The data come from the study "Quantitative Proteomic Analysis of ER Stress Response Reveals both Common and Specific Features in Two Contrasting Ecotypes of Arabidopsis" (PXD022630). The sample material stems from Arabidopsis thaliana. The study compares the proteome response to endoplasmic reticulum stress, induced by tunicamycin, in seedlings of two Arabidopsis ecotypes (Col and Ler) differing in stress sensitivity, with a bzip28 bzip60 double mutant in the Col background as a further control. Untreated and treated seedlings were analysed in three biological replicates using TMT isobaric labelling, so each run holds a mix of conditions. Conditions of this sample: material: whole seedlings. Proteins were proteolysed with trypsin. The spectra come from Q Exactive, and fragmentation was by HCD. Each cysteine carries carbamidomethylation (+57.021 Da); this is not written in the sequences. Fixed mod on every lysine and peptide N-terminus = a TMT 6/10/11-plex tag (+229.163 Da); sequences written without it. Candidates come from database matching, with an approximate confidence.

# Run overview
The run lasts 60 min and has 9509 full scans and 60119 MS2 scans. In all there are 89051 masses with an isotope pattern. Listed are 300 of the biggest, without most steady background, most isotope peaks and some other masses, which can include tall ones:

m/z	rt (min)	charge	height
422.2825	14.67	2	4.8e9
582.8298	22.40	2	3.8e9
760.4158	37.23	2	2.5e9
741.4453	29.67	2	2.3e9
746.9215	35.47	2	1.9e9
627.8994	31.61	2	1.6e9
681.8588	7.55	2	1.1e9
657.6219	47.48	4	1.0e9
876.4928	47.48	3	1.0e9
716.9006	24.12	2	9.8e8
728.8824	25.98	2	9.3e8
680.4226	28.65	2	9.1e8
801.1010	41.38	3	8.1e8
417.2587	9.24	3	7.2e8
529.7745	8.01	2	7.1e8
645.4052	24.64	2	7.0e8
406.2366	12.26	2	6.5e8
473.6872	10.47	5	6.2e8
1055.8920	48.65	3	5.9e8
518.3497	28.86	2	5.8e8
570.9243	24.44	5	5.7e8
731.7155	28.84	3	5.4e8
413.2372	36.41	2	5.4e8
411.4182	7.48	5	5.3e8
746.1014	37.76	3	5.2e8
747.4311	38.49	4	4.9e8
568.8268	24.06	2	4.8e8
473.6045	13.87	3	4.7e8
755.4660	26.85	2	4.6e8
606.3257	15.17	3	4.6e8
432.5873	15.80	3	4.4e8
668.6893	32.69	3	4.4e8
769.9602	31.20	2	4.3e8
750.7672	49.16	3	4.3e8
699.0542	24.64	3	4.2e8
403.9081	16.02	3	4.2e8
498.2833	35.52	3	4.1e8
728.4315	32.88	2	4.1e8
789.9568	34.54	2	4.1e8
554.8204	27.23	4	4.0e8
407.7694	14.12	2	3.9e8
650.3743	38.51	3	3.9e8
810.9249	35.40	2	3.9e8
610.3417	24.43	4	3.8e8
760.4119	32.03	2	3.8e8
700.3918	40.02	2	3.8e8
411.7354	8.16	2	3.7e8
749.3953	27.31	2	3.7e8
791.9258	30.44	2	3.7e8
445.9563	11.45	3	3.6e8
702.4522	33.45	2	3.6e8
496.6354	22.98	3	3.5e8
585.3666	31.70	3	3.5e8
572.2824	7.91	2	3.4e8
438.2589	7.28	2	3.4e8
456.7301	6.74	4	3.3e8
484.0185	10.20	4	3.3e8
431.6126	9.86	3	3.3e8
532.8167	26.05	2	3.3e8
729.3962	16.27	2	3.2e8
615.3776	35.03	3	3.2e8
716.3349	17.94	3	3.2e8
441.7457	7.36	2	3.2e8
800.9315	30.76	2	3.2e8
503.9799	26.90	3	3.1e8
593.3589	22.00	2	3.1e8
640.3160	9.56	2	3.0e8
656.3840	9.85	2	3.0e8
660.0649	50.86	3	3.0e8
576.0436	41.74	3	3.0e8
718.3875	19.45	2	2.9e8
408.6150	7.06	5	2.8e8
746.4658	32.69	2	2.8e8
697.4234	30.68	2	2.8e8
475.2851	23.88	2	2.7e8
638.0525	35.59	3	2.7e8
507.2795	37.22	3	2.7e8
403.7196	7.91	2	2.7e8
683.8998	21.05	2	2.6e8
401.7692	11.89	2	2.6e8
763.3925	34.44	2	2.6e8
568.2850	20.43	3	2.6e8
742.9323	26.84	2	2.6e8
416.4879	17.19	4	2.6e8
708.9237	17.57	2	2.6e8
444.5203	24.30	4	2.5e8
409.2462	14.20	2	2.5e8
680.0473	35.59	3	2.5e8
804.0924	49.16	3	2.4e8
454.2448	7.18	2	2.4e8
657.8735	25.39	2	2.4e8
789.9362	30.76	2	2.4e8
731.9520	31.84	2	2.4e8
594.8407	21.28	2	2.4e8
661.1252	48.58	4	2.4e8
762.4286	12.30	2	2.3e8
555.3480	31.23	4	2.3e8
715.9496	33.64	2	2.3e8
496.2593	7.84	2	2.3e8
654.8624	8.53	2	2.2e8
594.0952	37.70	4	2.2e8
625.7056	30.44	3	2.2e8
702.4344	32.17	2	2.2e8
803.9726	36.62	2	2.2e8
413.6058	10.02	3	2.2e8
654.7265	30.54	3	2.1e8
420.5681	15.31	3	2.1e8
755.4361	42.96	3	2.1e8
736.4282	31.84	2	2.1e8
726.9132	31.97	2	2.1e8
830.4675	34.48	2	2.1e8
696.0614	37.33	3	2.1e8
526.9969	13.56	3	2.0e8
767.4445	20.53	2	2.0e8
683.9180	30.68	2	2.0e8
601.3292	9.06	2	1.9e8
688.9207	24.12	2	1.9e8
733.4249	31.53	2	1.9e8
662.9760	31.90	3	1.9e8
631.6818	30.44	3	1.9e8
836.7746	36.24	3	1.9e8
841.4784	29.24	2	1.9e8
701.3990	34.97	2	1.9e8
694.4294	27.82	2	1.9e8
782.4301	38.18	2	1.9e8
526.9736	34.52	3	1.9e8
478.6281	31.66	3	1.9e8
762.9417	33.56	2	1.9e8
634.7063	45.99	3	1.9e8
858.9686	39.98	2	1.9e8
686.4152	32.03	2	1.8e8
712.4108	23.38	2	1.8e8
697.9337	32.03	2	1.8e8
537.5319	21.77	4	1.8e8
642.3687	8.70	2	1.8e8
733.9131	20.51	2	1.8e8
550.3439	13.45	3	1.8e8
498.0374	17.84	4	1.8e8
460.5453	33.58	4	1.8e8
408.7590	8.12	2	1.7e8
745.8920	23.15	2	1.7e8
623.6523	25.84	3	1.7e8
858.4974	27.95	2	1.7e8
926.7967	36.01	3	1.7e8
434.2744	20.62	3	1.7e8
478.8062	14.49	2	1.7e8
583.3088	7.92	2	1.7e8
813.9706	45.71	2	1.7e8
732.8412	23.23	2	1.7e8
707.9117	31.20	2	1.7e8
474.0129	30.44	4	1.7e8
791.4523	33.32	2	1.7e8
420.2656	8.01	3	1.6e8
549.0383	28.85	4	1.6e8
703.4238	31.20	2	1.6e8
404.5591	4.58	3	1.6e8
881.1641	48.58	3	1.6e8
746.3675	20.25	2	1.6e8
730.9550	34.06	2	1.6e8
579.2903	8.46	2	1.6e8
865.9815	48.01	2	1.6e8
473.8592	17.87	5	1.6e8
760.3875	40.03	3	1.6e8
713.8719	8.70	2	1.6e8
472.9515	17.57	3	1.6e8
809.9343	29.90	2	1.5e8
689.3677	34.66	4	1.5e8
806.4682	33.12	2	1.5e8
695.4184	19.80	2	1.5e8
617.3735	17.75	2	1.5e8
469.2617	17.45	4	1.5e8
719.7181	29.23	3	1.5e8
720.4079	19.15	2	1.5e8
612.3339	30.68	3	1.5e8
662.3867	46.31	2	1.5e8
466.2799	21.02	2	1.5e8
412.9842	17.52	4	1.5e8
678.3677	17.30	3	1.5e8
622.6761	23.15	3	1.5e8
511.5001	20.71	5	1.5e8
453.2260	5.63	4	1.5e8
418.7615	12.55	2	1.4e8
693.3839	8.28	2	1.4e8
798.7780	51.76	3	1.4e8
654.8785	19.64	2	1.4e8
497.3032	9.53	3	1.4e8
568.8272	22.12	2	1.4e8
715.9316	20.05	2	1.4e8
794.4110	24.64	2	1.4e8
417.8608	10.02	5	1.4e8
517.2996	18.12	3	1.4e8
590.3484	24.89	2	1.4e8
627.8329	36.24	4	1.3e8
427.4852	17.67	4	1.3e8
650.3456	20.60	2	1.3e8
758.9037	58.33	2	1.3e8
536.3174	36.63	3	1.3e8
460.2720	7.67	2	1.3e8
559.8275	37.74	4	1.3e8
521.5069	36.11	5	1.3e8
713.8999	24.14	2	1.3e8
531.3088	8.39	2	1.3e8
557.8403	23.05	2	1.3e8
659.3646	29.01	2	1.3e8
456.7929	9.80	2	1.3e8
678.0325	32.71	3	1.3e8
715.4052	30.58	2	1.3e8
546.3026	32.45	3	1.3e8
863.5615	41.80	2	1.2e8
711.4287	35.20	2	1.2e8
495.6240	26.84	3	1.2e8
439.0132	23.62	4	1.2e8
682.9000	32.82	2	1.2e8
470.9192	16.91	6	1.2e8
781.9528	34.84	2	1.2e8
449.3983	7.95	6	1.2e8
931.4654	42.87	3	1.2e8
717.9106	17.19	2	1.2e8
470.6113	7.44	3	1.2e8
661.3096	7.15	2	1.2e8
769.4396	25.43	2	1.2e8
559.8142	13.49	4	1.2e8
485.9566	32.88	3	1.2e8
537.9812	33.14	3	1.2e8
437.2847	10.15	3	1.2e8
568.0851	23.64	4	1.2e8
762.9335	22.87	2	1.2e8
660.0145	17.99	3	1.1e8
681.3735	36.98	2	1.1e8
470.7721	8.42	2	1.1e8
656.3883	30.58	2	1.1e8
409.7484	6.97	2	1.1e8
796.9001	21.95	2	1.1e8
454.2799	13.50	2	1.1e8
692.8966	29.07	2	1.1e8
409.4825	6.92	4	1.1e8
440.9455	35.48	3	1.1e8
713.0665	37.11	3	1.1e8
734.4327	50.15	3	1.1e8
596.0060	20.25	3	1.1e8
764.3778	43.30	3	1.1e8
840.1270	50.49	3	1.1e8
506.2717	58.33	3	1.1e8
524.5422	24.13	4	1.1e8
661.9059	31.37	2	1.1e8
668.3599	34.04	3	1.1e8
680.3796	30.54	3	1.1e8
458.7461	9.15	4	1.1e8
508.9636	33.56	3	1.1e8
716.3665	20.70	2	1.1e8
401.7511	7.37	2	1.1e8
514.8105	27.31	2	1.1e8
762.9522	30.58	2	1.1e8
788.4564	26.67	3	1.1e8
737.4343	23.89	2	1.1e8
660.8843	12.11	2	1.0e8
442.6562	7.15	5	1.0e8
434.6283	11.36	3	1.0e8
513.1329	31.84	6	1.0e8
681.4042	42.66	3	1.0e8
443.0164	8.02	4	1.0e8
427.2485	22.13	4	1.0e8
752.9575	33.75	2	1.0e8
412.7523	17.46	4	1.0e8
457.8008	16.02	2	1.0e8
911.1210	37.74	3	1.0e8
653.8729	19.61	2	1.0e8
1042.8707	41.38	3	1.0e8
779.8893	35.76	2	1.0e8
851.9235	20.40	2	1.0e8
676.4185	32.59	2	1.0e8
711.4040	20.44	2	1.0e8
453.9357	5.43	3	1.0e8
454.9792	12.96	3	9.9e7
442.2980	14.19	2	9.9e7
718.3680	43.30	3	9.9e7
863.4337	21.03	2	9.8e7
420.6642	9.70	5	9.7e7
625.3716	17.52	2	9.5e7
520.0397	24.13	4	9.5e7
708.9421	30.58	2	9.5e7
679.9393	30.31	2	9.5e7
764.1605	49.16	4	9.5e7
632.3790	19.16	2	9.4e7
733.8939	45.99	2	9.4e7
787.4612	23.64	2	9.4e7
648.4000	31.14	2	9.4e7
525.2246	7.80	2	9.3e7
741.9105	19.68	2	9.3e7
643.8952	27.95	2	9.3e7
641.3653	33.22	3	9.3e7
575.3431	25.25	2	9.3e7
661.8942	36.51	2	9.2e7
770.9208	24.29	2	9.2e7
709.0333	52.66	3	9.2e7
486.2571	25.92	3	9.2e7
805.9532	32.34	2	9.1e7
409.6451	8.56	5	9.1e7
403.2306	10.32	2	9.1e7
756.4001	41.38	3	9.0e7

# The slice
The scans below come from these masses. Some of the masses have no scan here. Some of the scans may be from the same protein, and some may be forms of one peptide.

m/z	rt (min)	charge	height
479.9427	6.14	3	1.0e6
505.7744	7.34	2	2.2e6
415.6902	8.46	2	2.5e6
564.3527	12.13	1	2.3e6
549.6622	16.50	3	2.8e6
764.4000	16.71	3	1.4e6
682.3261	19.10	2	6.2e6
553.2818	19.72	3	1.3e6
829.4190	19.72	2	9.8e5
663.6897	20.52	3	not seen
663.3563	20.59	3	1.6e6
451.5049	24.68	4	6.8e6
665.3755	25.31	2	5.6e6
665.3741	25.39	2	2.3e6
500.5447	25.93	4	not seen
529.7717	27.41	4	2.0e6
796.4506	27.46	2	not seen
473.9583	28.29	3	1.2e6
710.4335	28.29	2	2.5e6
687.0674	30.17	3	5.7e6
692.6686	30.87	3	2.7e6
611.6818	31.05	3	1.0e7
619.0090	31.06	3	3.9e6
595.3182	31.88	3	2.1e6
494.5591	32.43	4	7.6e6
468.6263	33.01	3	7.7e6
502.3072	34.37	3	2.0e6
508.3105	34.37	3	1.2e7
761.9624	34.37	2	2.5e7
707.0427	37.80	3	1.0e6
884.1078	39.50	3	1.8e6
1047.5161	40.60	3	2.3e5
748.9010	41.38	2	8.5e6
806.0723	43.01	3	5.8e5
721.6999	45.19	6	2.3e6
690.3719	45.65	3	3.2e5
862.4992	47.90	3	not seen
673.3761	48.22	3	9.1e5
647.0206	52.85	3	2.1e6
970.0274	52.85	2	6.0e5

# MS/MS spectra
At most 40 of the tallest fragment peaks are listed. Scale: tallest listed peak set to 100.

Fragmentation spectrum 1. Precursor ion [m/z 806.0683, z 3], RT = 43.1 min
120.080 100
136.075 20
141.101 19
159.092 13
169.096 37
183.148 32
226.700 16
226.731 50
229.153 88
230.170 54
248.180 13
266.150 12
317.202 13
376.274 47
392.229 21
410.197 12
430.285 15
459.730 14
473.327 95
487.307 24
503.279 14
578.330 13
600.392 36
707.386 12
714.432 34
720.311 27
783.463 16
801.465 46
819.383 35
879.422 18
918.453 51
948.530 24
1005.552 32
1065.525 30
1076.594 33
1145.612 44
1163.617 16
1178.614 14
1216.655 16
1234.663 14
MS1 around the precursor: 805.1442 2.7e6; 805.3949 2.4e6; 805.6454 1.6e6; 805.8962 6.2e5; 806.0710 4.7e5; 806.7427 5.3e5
Fragment annotation: {"376.274": "y1 +K", "578.330": "y3 +SD", "707.386": "y4 +E", "879.422": "y6 +GD", "720.311": "b4", "819.383": "b5 +V", "918.453": "b6 +V", "1065.525": "b7 +F", "1178.614": "b8 +L", "120.080": "immonium F", "230.170": "intact tag"}
Plausible peptides: {"TCNDVVFLLVM[+15.9949]GDESDK": 0.90}
Source protein: Thioredoxin-like protein CDSP32, chloroplastic (CDSP32, Q9SGS4)

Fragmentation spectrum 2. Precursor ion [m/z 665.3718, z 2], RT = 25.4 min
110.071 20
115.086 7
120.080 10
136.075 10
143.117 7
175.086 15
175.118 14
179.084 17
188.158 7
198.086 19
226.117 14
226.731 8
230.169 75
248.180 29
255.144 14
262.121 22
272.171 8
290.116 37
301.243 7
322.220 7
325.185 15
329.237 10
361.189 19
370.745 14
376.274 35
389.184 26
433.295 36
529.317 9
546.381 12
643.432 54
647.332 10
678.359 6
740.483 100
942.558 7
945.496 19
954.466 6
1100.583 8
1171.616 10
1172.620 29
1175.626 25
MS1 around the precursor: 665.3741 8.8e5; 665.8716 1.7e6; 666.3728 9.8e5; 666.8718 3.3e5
Fragment annotation: {"175.118": "y1 +R", "272.171": "y2 +P", "647.332": "b4", "945.496": "b7 +LQG", "255.144": "y2-NH3", "230.169": "intact tag"}
Plausible peptides: {"GWSSLQGIPR": 0.90}
Source protein: Acid beta-fructofuranosidase 4, vacuolar (BFRUCT4, Q39041)

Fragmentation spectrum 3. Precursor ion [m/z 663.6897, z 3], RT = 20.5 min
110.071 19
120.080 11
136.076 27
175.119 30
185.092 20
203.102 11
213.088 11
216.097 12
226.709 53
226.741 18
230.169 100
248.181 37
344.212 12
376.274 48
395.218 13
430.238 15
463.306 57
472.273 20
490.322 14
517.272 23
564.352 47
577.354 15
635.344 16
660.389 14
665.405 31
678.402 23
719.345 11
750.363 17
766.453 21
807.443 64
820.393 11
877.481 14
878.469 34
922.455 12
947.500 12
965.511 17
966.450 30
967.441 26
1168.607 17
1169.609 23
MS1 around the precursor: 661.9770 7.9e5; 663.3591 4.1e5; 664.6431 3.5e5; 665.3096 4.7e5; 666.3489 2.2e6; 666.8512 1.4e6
Fragment annotation: {"376.274": "y1 +K", "463.306": "y2 +S", "564.352": "y3 +T", "665.405": "y4 +T", "766.453": "y5 +T", "490.322": "b2 +FL", "577.354": "b3 +S", "678.402": "b4 +T", "807.443": "b5 +E", "878.469": "b6 +A", "965.511": "b7 +S", "877.481": "y6-H2O", "660.389": "b4-H2O", "947.500": "b7-H2O", "185.092": "int(TT-H2O)", "203.102": "int(TT)", "216.097": "int(SQ)", "120.080": "immonium F", "230.169": "intact tag"}
Plausible peptides: {"FLSTEASQETTTSK via the M+1 peak": 0.99}
Source protein: DNA gyrase subunit B, mitochondrial (GYRBM, Q94BZ7)

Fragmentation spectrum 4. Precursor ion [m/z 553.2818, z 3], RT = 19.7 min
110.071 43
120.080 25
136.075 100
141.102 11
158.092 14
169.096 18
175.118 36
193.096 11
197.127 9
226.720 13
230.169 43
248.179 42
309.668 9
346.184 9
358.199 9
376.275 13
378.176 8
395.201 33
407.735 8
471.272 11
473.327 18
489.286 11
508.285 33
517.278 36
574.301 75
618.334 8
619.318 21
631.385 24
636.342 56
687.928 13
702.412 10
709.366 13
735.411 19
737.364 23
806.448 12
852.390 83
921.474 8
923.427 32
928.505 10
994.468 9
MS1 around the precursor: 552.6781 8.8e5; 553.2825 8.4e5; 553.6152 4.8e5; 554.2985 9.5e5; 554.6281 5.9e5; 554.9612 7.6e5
Fragment annotation: {"175.118": "y1 +R", "395.201": "y3 +GY", "508.285": "y4 +I", "636.342": "y5 +Q", "735.411": "y6 +V", "806.448": "y7 +A", "921.474": "y8 +D", "517.278": "b3 +ATD", "574.301": "b4 +G", "737.364": "b5 +Y", "852.390": "b6 +D", "923.427": "b7 +A", "158.092": "y1-NH3", "378.176": "y3-NH3", "619.318": "y5-NH3", "489.286": "a3", "709.366": "a5", "136.075": "immonium Y", "230.169": "intact tag"}
Plausible peptides: {"ATDGYDAVQIGYR": 0.99}
Source protein: Large ribosomal subunit protein uL3c (RPL3A, Q9SKX4)

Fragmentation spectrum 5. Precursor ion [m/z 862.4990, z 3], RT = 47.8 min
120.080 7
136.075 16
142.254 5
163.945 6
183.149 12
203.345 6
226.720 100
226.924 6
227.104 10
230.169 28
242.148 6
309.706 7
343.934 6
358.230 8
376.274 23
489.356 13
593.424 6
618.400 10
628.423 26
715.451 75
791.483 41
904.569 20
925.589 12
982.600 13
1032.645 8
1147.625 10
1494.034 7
Fragment annotation: {"376.274": "y1 +K", "489.356": "y2 +I", "618.400": "y3 +E", "309.706": "y3++", "715.451": "y4 +P", "358.230": "y4++", "925.589": "y6 +PI", "982.600": "y7 +G", "628.423": "b4", "791.483": "b5 +Y", "904.569": "b6 +L", "227.104": "int(PE)", "242.148": "int(LQ)", "136.075": "immonium Y", "230.169": "intact tag"}
Plausible peptides: {"LATLYLQDNQLTGPIPEIK": 0.99}
Source protein: Probable inactive receptor kinase At5g16590 (At5g16590, Q9FMD7)

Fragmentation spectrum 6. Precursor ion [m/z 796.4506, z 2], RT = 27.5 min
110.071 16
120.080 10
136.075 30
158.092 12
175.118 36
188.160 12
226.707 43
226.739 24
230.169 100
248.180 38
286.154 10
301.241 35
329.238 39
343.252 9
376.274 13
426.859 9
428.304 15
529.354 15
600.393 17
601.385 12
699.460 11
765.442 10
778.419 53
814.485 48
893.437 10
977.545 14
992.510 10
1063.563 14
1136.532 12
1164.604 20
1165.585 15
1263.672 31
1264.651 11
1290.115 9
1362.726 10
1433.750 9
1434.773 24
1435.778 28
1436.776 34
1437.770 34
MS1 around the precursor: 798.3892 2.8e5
Fragment annotation: {"175.118": "y1 +R", "778.419": "y6", "893.437": "y7 +D", "992.510": "y8 +V", "1063.563": "y9 +A", "1164.604": "y10 +T", "1263.672": "y11 +V", "329.238": "b1 +V", "428.304": "b2 +V", "529.354": "b3 +T", "600.393": "b4 +A", "699.460": "b5 +V", "814.485": "b6 +D", "977.545": "b7 +Y", "158.092": "y1-NH3", "286.154": "y2-NH3", "301.241": "a1", "136.075": "immonium Y", "230.169": "intact tag"}
Plausible peptides: {"VVTAVDYIQAQR": 0.99}
Source protein: Amidase family protein (At5g07360, F4K6N3)

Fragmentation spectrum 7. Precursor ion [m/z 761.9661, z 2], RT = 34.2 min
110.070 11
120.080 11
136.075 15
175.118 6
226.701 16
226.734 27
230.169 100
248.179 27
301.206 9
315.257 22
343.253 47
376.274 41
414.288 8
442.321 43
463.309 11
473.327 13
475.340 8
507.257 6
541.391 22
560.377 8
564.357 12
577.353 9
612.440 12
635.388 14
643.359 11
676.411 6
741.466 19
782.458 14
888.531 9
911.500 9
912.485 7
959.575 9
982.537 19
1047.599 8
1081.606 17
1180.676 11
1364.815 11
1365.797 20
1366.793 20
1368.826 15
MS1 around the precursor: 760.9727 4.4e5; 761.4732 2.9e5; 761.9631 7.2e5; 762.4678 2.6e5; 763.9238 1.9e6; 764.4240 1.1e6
Fragment annotation: {"376.274": "y1 +K", "463.309": "y2 +S", "564.357": "y3 +T", "635.388": "y4 +A", "782.458": "y5 +F", "911.500": "y6 +E", "982.537": "y7 +A", "1081.606": "y8 +V", "1180.676": "y9 +V", "343.253": "b1 +L", "442.321": "b2 +V", "541.391": "b3 +V", "741.466": "b5 +AE", "888.531": "b6 +F", "959.575": "b7 +A", "315.257": "a1", "120.080": "immonium F", "230.169": "intact tag"}
Plausible peptides: {"LVVAEFATSK": 0.99}
Source protein: Thioredoxin-like protein CDSP32, chloroplastic (CDSP32, Q9SGS4)

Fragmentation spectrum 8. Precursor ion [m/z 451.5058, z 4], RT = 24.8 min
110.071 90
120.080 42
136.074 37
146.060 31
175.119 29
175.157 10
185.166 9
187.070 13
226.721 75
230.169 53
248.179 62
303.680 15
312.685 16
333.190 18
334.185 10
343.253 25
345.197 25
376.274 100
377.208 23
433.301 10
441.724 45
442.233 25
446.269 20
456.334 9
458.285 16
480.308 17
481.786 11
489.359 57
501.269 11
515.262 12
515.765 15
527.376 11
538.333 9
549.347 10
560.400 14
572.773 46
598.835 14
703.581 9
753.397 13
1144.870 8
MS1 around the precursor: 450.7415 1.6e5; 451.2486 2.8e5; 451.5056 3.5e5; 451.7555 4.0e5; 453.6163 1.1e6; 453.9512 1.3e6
Fragment annotation: {"376.274": "y1 +K", "489.359": "y2 +L", "560.400": "y3 +A", "343.253": "b1 +I", "480.308": "b2 +H", "312.685": "b4++ +SG", "753.397": "b5 +E", "377.208": "b5++", "441.724": "b6++ +E", "515.262": "b7++ +F", "572.773": "b8++ +D", "303.680": "b4-H2O++", "187.070": "int(GE)", "110.071": "immonium H", "120.080": "immonium F", "230.169": "intact tag", "442.233": "b6++ 13C", "515.765": "b7++ 13C"}
Plausible peptides: {"IHSGEEFDVALK": 0.99}
Source protein: Thioredoxin-like protein CDSP32, chloroplastic (CDSP32, Q9SGS4)

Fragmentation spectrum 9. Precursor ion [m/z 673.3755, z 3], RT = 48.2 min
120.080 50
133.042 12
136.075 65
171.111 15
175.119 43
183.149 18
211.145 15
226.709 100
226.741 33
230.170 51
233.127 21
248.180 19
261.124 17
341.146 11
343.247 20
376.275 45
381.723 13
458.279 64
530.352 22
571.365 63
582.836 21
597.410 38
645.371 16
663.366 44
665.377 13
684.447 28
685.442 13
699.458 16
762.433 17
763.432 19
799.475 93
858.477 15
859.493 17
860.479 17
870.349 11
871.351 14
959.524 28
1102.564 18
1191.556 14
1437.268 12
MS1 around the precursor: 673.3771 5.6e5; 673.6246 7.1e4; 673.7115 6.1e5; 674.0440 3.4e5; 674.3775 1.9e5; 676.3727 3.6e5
Fragment annotation: {"175.119": "y1 +R", "597.410": "y5", "858.477": "y7 +CT", "959.524": "y8 +T", "343.247": "b1 +L", "458.279": "b2 +D", "571.365": "b3 +L", "684.447": "b4 +I", "799.475": "b5 +D", "133.042": "immonium C(cam)", "136.075": "immonium Y", "230.170": "intact tag", "685.442": "b4 13C"}
Plausible peptides: {"LDLIDPYTCTPLIVR": 0.99}
Source protein: BAG family molecular chaperone regulator 7 (BAG7, Q9LVA0)

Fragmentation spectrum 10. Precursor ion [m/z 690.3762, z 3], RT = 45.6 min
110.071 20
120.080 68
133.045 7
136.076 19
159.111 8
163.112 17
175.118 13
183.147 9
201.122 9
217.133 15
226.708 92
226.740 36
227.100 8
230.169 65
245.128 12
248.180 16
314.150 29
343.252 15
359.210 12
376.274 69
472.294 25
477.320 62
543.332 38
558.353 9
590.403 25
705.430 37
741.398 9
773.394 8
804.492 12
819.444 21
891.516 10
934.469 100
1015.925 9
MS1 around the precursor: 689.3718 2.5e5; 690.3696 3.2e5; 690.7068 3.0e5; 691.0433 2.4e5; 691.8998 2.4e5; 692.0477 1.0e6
Fragment annotation: {"376.274": "y1 +K", "477.320": "y2 +T", "590.403": "y3 +I", "705.430": "y4 +D", "804.492": "y5 +V", "359.210": "b1 +E", "472.294": "b2 +I", "543.332": "b3 +A", "819.444": "b5 +FE", "934.469": "b6 +D", "217.133": "int(PF-CO)", "245.128": "int(PF)", "120.080": "immonium F", "230.169": "intact tag"}
Plausible peptides: {"EIAFEDPFSVDITK": 0.99}
Source protein: Amidase family protein (At5g07360, F4K6N3)

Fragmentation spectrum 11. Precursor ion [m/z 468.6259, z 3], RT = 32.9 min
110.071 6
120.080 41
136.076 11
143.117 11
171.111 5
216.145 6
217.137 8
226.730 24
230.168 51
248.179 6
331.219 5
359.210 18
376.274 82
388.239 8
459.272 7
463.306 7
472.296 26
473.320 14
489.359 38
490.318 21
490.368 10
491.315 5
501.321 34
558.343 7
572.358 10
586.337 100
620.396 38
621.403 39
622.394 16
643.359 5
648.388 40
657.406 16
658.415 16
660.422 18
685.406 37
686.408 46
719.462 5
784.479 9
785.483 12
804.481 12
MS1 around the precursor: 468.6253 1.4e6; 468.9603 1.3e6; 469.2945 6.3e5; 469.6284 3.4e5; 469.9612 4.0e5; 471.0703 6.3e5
Fragment annotation: {"376.274": "y1 +K", "489.359": "y2 +I", "620.396": "y3 +M", "719.462": "y4 +V", "359.210": "b1 +E", "472.296": "b2 +L", "586.337": "b3 +N", "685.406": "b4 +V", "784.479": "b5 +V", "331.219": "a1", "558.343": "a3", "657.406": "a4", "230.168": "intact tag", "490.368": "y2 13C"}
Plausible peptides: {"ELNVVMIK": 0.99}
Source protein: Large ribosomal subunit protein uL3c (RPL3A, Q9SKX4)

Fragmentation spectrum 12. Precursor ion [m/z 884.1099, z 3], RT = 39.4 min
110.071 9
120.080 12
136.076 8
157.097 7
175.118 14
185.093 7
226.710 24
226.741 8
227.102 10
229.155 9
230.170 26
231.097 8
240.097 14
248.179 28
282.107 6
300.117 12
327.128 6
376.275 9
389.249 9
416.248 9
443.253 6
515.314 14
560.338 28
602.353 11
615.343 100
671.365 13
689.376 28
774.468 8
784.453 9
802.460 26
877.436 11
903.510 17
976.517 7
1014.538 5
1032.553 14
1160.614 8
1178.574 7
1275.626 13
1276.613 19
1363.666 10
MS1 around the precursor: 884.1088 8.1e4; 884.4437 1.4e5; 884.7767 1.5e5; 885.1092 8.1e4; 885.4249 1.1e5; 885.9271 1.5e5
Fragment annotation: {"175.118": "y1 +R", "389.249": "y3 +LT", "615.343": "y5 +PE", "877.436": "y7 +FD", "976.517": "y8 +V", "1178.574": "y10 +SD", "1275.626": "y11 +P", "416.248": "b1 +W", "515.314": "b2 +V", "602.353": "b3 +S", "689.376": "b4 +S", "802.460": "b5 +I", "903.510": "b6 +T", "1032.553": "b7 +E", "1160.614": "b8 +Q", "671.365": "b4-H2O", "784.453": "b5-H2O", "1014.538": "b7-H2O", "774.468": "a5", "157.097": "int(SP-CO)", "185.093": "int(SP)", "227.102": "int(PE)", "231.097": "int(TE)", "282.107": "int(PSD-H2O)", "300.117": "int(PSD)", "120.080": "immonium F", "230.170": "intact tag", "1276.613": "y11 13C"}
Plausible peptides: {"WVSSITEQQSPSDVFDPELTR": 0.99}
Source protein: Probable inactive receptor kinase At5g16590 (At5g16590, Q9FMD7)

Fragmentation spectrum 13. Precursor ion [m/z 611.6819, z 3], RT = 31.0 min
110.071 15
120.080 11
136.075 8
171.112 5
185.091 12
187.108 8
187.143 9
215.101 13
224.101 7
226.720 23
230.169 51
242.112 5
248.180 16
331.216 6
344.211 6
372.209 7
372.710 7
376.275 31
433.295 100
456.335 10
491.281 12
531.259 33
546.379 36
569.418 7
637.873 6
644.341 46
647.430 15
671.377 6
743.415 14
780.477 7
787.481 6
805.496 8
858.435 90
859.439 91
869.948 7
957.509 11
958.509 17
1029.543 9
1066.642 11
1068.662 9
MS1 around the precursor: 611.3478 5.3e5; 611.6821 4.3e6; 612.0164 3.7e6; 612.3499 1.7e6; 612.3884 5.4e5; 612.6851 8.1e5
Fragment annotation: {"376.275": "y1 +K", "433.295": "y2 +G", "546.379": "y3 +I", "647.430": "y4 +T", "805.496": "y6 +GT", "531.259": "b3 +EGD", "644.341": "b4 +L", "743.415": "b5 +V", "858.435": "b6 +D", "957.509": "b7 +V", "787.481": "y6-H2O", "331.216": "a1", "171.112": "int(VA)", "187.108": "int(VD-CO)", "215.101": "int(VD)", "230.169": "intact tag", "859.439": "b6 13C"}
Plausible peptides: {"EGDLVDVAGTTIGK": 0.99}
Source protein: Large ribosomal subunit protein uL3c (RPL3A, Q9SKX4)

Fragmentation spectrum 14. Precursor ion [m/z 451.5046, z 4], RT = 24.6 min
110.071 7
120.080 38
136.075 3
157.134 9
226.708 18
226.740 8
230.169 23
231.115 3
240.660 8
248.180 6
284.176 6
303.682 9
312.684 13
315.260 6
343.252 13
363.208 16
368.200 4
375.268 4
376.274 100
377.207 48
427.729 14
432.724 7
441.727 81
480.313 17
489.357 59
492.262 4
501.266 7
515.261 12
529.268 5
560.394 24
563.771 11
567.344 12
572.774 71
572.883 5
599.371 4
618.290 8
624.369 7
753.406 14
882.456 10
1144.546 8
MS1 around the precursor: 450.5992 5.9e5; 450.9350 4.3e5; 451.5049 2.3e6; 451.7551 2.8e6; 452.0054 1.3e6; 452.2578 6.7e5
Same precursor as scan 8 and at about the same time. Shared peaks include scan 8's b5, b5++, b6++, b7++, b8++, y1, y2 and y3.
Fragment annotation: {"376.274": "y1 +K", "489.357": "y2 +L", "560.394": "y3 +A", "343.252": "b1 +I", "480.313": "b2 +H", "240.660": "b2++", "567.344": "b3 +S", "284.176": "b3++", "624.369": "b4 +G", "312.684": "b4++", "753.406": "b5 +E", "377.207": "b5++", "882.456": "b6 +E", "441.727": "b6++", "515.261": "b7++ +F", "1144.546": "b8 +D", "572.774": "b8++", "303.682": "b4-H2O++", "368.200": "b5-H2O++", "432.724": "b6-H2O++", "563.771": "b8-H2O++", "315.260": "a1", "110.071": "immonium H", "120.080": "immonium F", "230.169": "intact tag"}
Plausible peptides: {"IHSGEEFDVALK": 0.99}
Source protein: Thioredoxin-like protein CDSP32, chloroplastic (CDSP32, Q9SGS4)

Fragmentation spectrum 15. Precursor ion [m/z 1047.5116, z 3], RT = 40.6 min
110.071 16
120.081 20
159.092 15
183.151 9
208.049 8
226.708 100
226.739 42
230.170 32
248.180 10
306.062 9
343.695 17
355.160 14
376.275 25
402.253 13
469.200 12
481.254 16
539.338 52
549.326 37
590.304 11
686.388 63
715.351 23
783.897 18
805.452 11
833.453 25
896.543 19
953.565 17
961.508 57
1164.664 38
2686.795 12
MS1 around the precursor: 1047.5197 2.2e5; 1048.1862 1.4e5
Fragment annotation: {"376.275": "y1 +K", "539.338": "y2 +Y", "896.543": "y5 +PLF", "953.565": "y6 +G", "1164.664": "y8 +PN", "402.253": "b2 +TA", "549.326": "b3 +F", "686.388": "b4 +H", "343.695": "b4++", "833.453": "b5 +F", "961.508": "b6 +Q", "481.254": "b6++", "715.351": "b10++", "805.452": "a5", "355.160": "int(QPE)", "469.200": "int(PEQN)", "110.071": "immonium H", "120.081": "immonium F", "159.092": "immonium W", "230.170": "intact tag"}
Plausible peptides: {"TAFHFQPEQNWMN[+0.9840]DPNGPLFYK": 0.75, "TAFHFQPEQNWMNDPNGPLFYK via the M+1 peak": 0.05, "another sequence or form": 0.20}
Source protein: Acid beta-fructofuranosidase 4, vacuolar (BFRUCT4, Q39041), if the peptide is right

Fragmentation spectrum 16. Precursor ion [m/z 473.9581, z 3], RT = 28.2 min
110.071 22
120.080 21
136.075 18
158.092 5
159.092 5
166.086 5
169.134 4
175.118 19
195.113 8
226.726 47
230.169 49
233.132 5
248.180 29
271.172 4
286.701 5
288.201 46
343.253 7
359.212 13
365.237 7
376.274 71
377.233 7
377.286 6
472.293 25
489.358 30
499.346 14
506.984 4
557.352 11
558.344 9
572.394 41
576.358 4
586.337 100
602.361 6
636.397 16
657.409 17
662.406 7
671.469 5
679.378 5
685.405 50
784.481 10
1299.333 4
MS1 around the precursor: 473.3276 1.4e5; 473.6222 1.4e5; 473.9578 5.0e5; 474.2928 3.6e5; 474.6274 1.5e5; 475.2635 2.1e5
Relative to scan 11, the neutral mass is about 16.00 Da heavier. Shared peaks include scan 11's b1, b2, b3, b4, b5, y1 and y2. Shifted by that mass: that scan's y3 to 636.397.
Fragment annotation: {"376.274": "y1 +K", "489.358": "y2 +I", "636.397": "y3 +M[+15.9949]", "359.212": "b1 +E", "472.293": "b2 +L", "586.337": "b3 +N", "685.405": "b4 +V", "784.481": "b5 +V", "572.394": "y3-CH4SO", "671.469": "y4-CH4SO", "558.344": "a3", "657.409": "a4", "230.169": "intact tag"}
Plausible peptides: {"ELNVVM[+15.9949]IK": 0.99}
Source protein: Large ribosomal subunit protein uL3c (RPL3A, Q9SKX4)

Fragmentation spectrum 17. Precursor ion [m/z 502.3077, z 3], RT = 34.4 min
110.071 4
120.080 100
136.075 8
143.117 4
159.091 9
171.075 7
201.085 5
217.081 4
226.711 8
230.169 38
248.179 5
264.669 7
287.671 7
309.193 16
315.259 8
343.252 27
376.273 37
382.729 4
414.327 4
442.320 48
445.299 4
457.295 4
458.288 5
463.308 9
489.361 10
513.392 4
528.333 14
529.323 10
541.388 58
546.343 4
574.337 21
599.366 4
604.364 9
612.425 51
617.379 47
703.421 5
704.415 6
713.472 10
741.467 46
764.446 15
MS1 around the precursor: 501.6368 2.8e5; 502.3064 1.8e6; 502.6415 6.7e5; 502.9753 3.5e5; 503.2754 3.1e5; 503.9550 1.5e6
Against scan 7, this peptide measures about 18.02 Da lighter. Shared peaks include that scan's b1, b2, b3, b5, y1 and y2. Shifted by that mass: scan 7's y3 to 546.343, y4 to 617.379, y5 to 764.446.
Fragment annotation: {"376.273": "y1 +K", "463.308": "y2 +S", "546.343": "y3 +T[-18.0106]", "617.379": "y4 +A", "309.193": "y4++", "764.446": "y5 +F", "382.729": "y5++", "343.252": "b1 +L", "442.320": "b2 +V", "541.388": "b3 +V", "612.425": "b4 +A", "741.467": "b5 +E", "445.299": "y2-H2O", "528.333": "y3-H2O", "264.669": "y3-H2O++", "599.366": "y4-H2O", "315.259": "a1", "414.327": "a2", "513.392": "a3", "713.472": "a5", "171.075": "int(T[-18.0106]S)", "201.085": "int(AE)", "120.080": "immonium F", "230.169": "intact tag"}
Plausible peptides: {"LVVAEFAT[-18.0106]SK": 0.85, "LVVAEFATS[-18.0106]K": 0.05}
Source protein: Thioredoxin-like protein CDSP32, chloroplastic (CDSP32, Q9SGS4)

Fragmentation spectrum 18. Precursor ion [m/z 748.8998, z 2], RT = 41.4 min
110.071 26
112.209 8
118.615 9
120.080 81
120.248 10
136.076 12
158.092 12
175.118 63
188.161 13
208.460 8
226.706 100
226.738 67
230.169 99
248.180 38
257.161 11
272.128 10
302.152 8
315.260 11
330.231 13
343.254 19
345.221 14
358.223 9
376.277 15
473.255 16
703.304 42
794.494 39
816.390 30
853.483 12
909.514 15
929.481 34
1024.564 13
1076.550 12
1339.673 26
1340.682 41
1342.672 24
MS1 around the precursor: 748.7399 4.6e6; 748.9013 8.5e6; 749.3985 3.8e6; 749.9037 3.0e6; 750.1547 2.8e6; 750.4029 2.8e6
Fragment annotation: {"175.118": "y1 +R", "794.494": "y6", "909.514": "y7 +D", "1024.564": "y8 +D", "358.223": "b1 +Q", "473.255": "b2 +D", "703.304": "b4 +DD", "816.390": "b5 +L", "929.481": "b6 +L", "1076.550": "b7 +F", "158.092": "y1-NH3", "257.161": "y2-NH3", "330.231": "a1", "120.080": "immonium F", "230.169": "intact tag"}
Plausible peptides: {"QDDDLLFFVR": 0.99}
Source protein: Uncharacterized protein T4M14.9 (T4M14.9, Q94HW0)

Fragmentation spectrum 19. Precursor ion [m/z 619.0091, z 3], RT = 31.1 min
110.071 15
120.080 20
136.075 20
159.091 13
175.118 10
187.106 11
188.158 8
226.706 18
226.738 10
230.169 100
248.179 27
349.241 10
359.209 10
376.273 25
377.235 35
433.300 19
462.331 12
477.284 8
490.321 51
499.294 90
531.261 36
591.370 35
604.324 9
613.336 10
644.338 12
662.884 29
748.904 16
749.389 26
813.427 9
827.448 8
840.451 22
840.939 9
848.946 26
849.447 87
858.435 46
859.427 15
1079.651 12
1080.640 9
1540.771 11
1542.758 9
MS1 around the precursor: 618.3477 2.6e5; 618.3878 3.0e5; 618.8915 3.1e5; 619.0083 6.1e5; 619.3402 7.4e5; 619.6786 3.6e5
Fragment annotation: no ion series assigned
Plausible peptides: no reliable match

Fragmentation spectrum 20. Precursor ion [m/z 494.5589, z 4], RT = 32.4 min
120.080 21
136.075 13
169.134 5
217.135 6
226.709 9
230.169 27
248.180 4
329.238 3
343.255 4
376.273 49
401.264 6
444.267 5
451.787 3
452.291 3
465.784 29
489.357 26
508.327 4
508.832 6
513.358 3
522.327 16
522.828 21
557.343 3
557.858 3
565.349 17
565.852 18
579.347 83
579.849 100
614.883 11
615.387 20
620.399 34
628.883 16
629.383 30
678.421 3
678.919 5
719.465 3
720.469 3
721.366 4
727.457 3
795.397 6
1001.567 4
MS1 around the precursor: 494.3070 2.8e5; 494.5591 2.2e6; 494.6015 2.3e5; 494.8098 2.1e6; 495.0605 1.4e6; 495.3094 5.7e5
Compared with scan 11, this peptide measures about 571.35 Da heavier. The peaks in common include that scan's y1, y2, y3 and y4.
Fragment annotation: {"376.273": "y1 +K", "489.357": "y2 +I", "620.399": "y3 +M", "719.465": "y4 +V", "329.238": "b1 +V", "444.267": "b2 +D", "401.264": "b3++ +K", "465.784": "b4++ +E", "522.327": "b5++ +L", "579.347": "b6++ +N", "628.883": "b7++ +V", "678.421": "b8++ +V", "230.169": "intact tag", "579.849": "b6++ 13C"}
Plausible peptides: {"VDKELNVVMIK": 0.99}
Source protein: Large ribosomal subunit protein uL3c (RPL3A, Q9SKX4)

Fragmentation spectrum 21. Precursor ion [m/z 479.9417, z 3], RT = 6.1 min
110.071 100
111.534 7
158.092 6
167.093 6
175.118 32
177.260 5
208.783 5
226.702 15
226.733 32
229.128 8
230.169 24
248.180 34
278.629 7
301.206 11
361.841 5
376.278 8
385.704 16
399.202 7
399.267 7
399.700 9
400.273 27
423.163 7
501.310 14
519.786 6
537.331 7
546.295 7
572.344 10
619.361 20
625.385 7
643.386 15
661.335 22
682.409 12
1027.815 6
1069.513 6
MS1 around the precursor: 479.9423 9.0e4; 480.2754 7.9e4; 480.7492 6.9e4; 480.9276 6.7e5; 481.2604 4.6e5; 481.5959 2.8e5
Fragment annotation: {"376.278": "y1 +K", "619.361": "y3 +NE", "519.786": "y7++", "301.206": "b1 +A", "400.273": "b2 +V", "625.385": "b4 +PQ", "682.409": "b5 +G", "110.071": "immonium H", "230.169": "intact tag"}
Plausible peptides: {"AVPQGHNEK": 0.85, "another sequence or form": 0.15}
Source protein: RAF-like serine/threonine-protein kinase 24 (RAF24, O64768)

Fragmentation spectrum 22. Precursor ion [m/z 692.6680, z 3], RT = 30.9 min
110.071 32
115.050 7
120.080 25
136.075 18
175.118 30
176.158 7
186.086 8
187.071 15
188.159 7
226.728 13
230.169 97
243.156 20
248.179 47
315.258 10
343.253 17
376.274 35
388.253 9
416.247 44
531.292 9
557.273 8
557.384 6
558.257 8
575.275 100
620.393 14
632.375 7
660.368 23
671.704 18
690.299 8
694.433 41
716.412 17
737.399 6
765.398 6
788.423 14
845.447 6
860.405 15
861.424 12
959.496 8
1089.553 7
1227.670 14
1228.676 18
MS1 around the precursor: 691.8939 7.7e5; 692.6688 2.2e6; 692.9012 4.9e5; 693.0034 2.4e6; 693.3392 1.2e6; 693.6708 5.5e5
Fragment annotation: {"175.118": "y1 +R", "575.275": "y5", "690.299": "y6 +D", "860.405": "y8 +GL", "416.247": "b1 +W", "660.368": "b3 +PF", "788.423": "b4 +Q", "845.447": "b5 +G", "959.496": "b7 +GG", "388.253": "a1", "632.375": "a3", "120.080": "immonium F", "230.169": "intact tag"}
Plausible peptides: {"WPFQGGGEQGLDPSSER": 0.99}
Source protein: Clp protease adapter protein ClpF, chloroplastic (CLPF, Q67Y99)

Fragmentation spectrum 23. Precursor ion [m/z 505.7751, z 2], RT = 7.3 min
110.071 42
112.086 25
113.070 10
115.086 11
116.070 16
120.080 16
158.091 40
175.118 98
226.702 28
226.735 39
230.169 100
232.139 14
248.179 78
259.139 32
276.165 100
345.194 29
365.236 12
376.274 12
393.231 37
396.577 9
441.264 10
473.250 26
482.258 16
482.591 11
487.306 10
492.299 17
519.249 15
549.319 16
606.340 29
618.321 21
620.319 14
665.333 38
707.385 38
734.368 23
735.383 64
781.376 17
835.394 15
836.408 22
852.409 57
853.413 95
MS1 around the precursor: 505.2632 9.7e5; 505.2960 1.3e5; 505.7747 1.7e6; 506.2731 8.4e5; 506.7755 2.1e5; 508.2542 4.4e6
Fragment annotation: {"175.118": "y1 +R", "276.165": "y2 +T", "519.249": "y5 +GGE", "618.321": "y6 +V", "393.231": "b1 +Y", "492.299": "b2 +V", "549.319": "b3 +G", "606.340": "b4 +G", "735.383": "b5 +E", "158.091": "y1-NH3", "259.139": "y2-NH3", "365.236": "a1", "707.385": "a5", "112.086": "immonium R-NH3", "230.169": "intact tag"}
Plausible peptides: {"YVGGETR": 0.99}
Source protein: RAF-like serine/threonine-protein kinase 24 (RAF24, O64768)

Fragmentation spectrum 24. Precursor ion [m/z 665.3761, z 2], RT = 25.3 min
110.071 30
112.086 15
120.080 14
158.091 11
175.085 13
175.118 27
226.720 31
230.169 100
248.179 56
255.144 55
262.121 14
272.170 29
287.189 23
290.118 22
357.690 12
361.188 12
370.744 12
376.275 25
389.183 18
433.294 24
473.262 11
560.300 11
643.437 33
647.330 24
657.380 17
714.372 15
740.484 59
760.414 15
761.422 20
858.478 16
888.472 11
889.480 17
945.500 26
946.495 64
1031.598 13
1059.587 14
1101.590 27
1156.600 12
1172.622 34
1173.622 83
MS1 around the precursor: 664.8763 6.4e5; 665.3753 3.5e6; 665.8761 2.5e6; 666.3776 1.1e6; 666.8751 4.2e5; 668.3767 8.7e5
Same precursor as scan 2 and at about the same time. Shared peaks include that scan's b4, b7, y1 and y2.
Fragment annotation: {"175.118": "y1 +R", "272.170": "y2 +P", "287.189": "b1 +G", "560.300": "b3 +WS", "647.330": "b4 +S", "760.414": "b5 +L", "888.472": "b6 +Q", "945.500": "b7 +G", "158.091": "y1-NH3", "255.144": "y2-NH3", "112.086": "immonium R-NH3", "230.169": "intact tag"}
Plausible peptides: {"GWSSLQGIPR": 0.99}
Source protein: Acid beta-fructofuranosidase 4, vacuolar (BFRUCT4, Q39041)

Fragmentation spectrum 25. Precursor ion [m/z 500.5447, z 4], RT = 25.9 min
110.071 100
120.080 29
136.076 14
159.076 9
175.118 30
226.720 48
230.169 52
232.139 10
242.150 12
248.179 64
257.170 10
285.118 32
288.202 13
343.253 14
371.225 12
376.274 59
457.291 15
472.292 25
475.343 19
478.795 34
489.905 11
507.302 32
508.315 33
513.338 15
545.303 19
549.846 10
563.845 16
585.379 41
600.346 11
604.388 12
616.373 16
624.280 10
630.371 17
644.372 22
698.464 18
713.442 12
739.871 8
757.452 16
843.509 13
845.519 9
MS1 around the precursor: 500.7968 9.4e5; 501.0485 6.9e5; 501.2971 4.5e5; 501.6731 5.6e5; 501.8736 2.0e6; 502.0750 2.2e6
Fragment annotation: no ion series assigned
Plausible peptides: unknown

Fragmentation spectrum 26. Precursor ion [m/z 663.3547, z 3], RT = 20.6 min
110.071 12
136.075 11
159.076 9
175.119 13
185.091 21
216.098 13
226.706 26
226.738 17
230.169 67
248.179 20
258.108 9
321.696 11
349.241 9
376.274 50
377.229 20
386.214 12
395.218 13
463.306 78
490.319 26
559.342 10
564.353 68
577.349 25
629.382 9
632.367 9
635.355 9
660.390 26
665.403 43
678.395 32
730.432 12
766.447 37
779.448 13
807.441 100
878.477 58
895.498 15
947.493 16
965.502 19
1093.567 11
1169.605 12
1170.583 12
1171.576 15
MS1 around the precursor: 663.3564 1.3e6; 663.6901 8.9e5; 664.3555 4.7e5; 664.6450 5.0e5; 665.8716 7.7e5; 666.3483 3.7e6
Fragment annotation: {"376.274": "y1 +K", "463.306": "y2 +S", "564.353": "y3 +T", "665.403": "y4 +T", "766.447": "y5 +T", "895.498": "y6 +E", "490.319": "b2 +FL", "577.349": "b3 +S", "678.395": "b4 +T", "807.441": "b5 +E", "878.477": "b6 +A", "965.502": "b7 +S", "1093.567": "b8 +Q", "559.342": "b3-H2O", "660.390": "b4-H2O", "947.493": "b7-H2O", "349.241": "a1", "779.448": "a5", "159.076": "int(AS)", "216.098": "int(SQ)", "258.108": "int(QE)", "230.169": "intact tag"}
Plausible peptides: {"FLSTEASQETTTSK": 0.99}
Source protein: DNA gyrase subunit B, mitochondrial (GYRBM, Q94BZ7)

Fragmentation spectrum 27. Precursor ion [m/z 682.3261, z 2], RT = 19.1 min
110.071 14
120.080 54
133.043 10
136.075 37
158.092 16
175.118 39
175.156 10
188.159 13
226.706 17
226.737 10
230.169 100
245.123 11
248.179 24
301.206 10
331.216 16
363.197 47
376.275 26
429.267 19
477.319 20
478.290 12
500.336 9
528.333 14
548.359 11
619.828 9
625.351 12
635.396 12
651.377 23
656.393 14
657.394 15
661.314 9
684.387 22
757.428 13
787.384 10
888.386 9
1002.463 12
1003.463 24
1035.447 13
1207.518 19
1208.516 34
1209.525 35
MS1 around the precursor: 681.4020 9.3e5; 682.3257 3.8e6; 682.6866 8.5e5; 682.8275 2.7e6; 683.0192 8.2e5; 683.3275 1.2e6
Fragment annotation: {"175.118": "y1 +R", "363.197": "y3 +TS", "331.216": "b1 +T", "625.351": "b3 +FF", "158.092": "y1-NH3", "245.123": "y2-NH3", "120.080": "immonium F", "133.043": "immonium C(cam)", "230.169": "intact tag"}
Plausible peptides: {"TFFCTDTSR": 0.99}
Source protein: Acid beta-fructofuranosidase 4, vacuolar (BFRUCT4, Q39041)
Likely co-fragmented peptide: AQVQTYGGDFDSATK [z=3] - y1 376.275, b2 429.267, y2 477.319, b3 528.333, y3 548.359, y4 635.396, b4 656.393, b5 757.428

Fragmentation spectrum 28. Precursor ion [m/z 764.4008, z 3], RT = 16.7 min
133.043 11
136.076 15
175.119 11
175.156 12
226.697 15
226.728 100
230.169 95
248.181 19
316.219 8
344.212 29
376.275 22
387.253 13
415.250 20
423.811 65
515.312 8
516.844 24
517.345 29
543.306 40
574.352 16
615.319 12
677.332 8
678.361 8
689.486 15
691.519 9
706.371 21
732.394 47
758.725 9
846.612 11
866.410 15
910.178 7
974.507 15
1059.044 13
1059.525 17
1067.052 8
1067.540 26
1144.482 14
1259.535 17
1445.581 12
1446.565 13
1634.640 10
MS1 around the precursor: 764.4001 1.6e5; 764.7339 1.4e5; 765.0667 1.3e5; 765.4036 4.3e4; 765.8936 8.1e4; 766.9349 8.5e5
Fragment annotation: {"376.275": "y1 +K", "846.612": "y3 +LK", "423.811": "y3++", "516.844": "y5++ +AD", "574.352": "y6++ +D", "974.507": "y12++", "344.212": "b1 +N", "415.250": "b2 +A", "543.306": "b3 +Q", "706.371": "b4 +Y", "866.410": "b5 +C", "1144.482": "b7 +YD", "1259.535": "b8 +D", "1445.581": "b10 +AD", "316.219": "a1", "387.253": "a2", "515.312": "a3", "758.725": "p-NH3+++", "133.043": "immonium C(cam)", "136.076": "immonium Y", "230.169": "intact tag", "517.345": "y5++ 13C", "1446.565": "b10 13C"}
Plausible peptides: {"NAQYCYDDADLKK": 0.99}
Source protein: DNA gyrase subunit B, mitochondrial (GYRBM, Q94BZ7)

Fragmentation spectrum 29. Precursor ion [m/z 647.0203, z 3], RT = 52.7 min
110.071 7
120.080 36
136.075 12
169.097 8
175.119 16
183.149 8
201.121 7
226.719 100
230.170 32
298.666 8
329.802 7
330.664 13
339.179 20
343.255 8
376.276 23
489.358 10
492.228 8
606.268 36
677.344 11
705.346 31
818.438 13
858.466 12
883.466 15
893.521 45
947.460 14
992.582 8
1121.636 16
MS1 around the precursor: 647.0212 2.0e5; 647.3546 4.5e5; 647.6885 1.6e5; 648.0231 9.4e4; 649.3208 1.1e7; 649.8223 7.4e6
Fragment annotation: {"175.119": "y1 +R", "893.521": "y7", "992.582": "y8 +V", "1121.636": "y9 +E", "492.228": "b2 +DM[+15.9949]", "606.268": "b3 +N", "705.346": "b4 +V", "818.438": "b5 +I", "947.460": "b6 +E", "883.466": "b6-CH4SO", "677.344": "a4", "120.080": "immonium F", "230.170": "intact tag"}
Plausible peptides: {"DM[+15.9949]NVIEVPTFLFIR": 0.99}
Source protein: Thioredoxin-like protein CDSP32, chloroplastic (CDSP32, Q9SGS4)

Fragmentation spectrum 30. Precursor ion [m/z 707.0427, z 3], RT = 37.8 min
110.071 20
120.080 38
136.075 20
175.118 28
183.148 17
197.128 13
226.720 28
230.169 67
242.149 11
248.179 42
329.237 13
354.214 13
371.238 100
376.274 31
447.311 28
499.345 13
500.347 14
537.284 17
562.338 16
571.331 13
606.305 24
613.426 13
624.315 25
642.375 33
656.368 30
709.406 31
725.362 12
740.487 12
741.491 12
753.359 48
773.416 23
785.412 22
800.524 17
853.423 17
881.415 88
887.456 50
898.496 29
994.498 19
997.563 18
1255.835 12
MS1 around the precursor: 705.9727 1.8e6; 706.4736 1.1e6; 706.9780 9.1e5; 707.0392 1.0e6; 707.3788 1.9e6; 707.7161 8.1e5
Fragment annotation: {"175.118": "y1 +R", "371.238": "y3 +PV", "656.368": "y6 +GLD", "785.412": "y7 +E", "898.496": "y8 +L", "997.563": "y9 +V", "537.284": "b3 +GYS", "624.315": "b4 +S", "753.359": "b5 +E", "881.415": "b6 +Q", "994.498": "b7 +I", "354.214": "y3-NH3", "606.305": "b4-H2O", "725.362": "a5", "853.423": "a6", "197.128": "int(PV)", "242.149": "int(QI)", "136.075": "immonium Y", "230.169": "intact tag"}
Plausible peptides: {"GYSSEQIQVLEGLDPVR": 0.99}
Source protein: DNA gyrase subunit B, mitochondrial (GYRBM, Q94BZ7)

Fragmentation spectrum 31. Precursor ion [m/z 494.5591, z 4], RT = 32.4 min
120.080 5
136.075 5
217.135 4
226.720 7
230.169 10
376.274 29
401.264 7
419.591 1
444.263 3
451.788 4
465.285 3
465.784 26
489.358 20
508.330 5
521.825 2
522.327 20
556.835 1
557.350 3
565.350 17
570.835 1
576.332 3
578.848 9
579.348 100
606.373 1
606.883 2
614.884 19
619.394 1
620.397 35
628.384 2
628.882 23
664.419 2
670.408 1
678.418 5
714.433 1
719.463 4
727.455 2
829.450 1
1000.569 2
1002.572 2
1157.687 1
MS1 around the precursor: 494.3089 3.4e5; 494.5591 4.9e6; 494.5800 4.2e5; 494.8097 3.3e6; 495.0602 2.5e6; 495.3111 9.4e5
Same precursor as scan 20 and at about the same time. Recurring here: that scan's b5++, b6++, b7++, b8++, y1, y2, y3 and y4.
Fragment annotation: {"376.274": "y1 +K", "489.358": "y2 +I", "620.397": "y3 +M", "719.463": "y4 +V", "444.263": "b2 +VD", "401.264": "b3++ +K", "465.784": "b4++ +E", "522.327": "b5++ +L", "1157.687": "b6 +N", "579.348": "b6++", "628.882": "b7++ +V", "678.418": "b8++ +V", "578.848": "y8-H2O++", "570.835": "b6-NH3++", "714.433": "int(KELN)", "230.169": "intact tag"}
Plausible peptides: {"VDKELNVVMIK": 0.99}
Source protein: Large ribosomal subunit protein uL3c (RPL3A, Q9SKX4)

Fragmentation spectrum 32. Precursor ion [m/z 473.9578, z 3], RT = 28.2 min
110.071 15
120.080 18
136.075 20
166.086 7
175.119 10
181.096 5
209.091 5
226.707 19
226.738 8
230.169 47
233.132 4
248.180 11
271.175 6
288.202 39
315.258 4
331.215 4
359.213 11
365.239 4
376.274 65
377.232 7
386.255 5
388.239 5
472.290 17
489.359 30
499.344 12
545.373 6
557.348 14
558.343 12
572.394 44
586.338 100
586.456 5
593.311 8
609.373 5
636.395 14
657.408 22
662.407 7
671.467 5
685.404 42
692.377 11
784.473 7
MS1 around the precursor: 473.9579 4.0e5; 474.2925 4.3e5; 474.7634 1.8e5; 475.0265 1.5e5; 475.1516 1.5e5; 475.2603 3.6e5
Same precursor as scan 16 and at about the same time. The peaks in common include scan 16's b1, b2, b3, b4, b5, y1, y2 and y3.
Fragment annotation: {"376.274": "y1 +K", "489.359": "y2 +I", "636.395": "y3 +M[+15.9949]", "359.213": "b1 +E", "472.290": "b2 +L", "586.338": "b3 +N", "685.404": "b4 +V", "784.473": "b5 +V", "572.394": "y3-CH4SO", "671.467": "y4-CH4SO", "331.215": "a1", "558.343": "a3", "657.408": "a4", "230.169": "intact tag"}
Plausible peptides: {"ELNVVM[+15.9949]IK": 0.99}
Source protein: Large ribosomal subunit protein uL3c (RPL3A, Q9SKX4)

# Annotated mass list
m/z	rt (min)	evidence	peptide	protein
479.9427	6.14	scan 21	AVPQGHNEK	RAF24
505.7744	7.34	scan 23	YVGGETR	RAF24
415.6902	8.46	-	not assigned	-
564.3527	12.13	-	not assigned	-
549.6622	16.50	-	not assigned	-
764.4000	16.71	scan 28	NAQYCYDDADLKK	GYRBM
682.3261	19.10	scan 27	TFFCTDTSR	BFRUCT4
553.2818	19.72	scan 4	ATDGYDAVQIGYR	RPL3A
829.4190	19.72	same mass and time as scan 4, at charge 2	ATDGYDAVQIGYR	RPL3A
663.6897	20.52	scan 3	FLSTEASQETTTSK via the M+1 peak	GYRBM
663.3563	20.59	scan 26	FLSTEASQETTTSK	GYRBM
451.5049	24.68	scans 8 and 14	IHSGEEFDVALK	CDSP32
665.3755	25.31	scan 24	GWSSLQGIPR	BFRUCT4
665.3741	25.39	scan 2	GWSSLQGIPR	BFRUCT4
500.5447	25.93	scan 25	not assigned	-
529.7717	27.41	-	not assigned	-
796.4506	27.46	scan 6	VVTAVDYIQAQR	Amidase family protein (F4K6N3)
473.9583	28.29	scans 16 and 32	ELNVVM[+15.9949]IK	RPL3A
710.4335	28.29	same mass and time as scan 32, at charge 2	ELNVVM[+15.9949]IK	RPL3A
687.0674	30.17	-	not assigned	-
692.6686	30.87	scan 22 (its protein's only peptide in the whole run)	WPFQGGGEQGLDPSSER	CLPF (rests on one peptide)
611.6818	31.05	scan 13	EGDLVDVAGTTIGK	RPL3A
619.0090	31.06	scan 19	not assigned	-
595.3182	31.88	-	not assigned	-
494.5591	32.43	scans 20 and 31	VDKELNVVMIK	RPL3A
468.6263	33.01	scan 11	ELNVVMIK	RPL3A
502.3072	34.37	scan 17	LVVAEFAT[-18.0106]SK (site uncertain)	CDSP32
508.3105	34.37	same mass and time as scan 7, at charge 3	LVVAEFATSK	CDSP32
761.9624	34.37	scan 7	LVVAEFATSK	CDSP32
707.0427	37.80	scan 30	GYSSEQIQVLEGLDPVR	GYRBM
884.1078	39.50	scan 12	WVSSITEQQSPSDVFDPELTR	At5g16590
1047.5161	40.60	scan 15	TAFHFQPEQNWMN[+0.9840]DPNGPLFYK (uncertain)	BFRUCT4, if the peptide is right
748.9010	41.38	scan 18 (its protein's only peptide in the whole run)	QDDDLLFFVR	T4M14.9 (rests on one peptide)
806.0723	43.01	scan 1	TCNDVVFLLVM[+15.9949]GDESDK	CDSP32
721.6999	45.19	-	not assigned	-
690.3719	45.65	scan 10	EIAFEDPFSVDITK	Amidase family protein (F4K6N3)
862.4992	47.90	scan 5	LATLYLQDNQLTGPIPEIK	At5g16590
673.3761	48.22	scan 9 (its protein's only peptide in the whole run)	LDLIDPYTCTPLIVR	BAG7 (rests on one peptide)
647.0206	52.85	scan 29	DM[+15.9949]NVIEVPTFLFIR	CDSP32
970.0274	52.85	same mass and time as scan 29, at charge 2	DM[+15.9949]NVIEVPTFLFIR	CDSP32

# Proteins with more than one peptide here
- Scans 1, 7, 8, 14, 17 and 29: 4 peptides of Thioredoxin-like protein CDSP32, chloroplastic (CDSP32, Q9SGS4). These scans cover residues 78-89, 95-104, 121-137 and 259-272 of its 302 residues.
- Scans 2, 24 and 27: 2 peptides of Acid beta-fructofuranosidase 4, vacuolar (BFRUCT4, Q39041). These scans cover residues 420-429 and 555-563 of its 664 residues. Scan 15 may belong here too.
- Scans 3, 26, 28 and 30: 3 peptides of DNA gyrase subunit B, mitochondrial (GYRBM, Q94BZ7). These scans cover residues 76-106 and 637-649 of its 732 residues.
- Scans 4, 11, 13, 16, 20, 31 and 32: 4 peptides of Large ribosomal subunit protein uL3c (RPL3A, Q9SKX4). These scans cover residues 96-108, 159-172 and 235-245 of its 271 residues.
- Scans 5 and 12: 2 peptides of Probable inactive receptor kinase At5g16590 (At5g16590, Q9FMD7). These scans cover residues 161-179 and 553-573 of its 625 residues.
- Scans 6 and 10: 2 peptides of Amidase family protein (At5g07360, F4K6N3). These scans cover residues 436-449 and 528-539 of its 659 residues.
- Scans 21 and 23: 2 peptides of RAF-like serine/threonine-protein kinase 24 (RAF24, O64768). These scans cover residues 198-204 and 785-793 of its 1257 residues.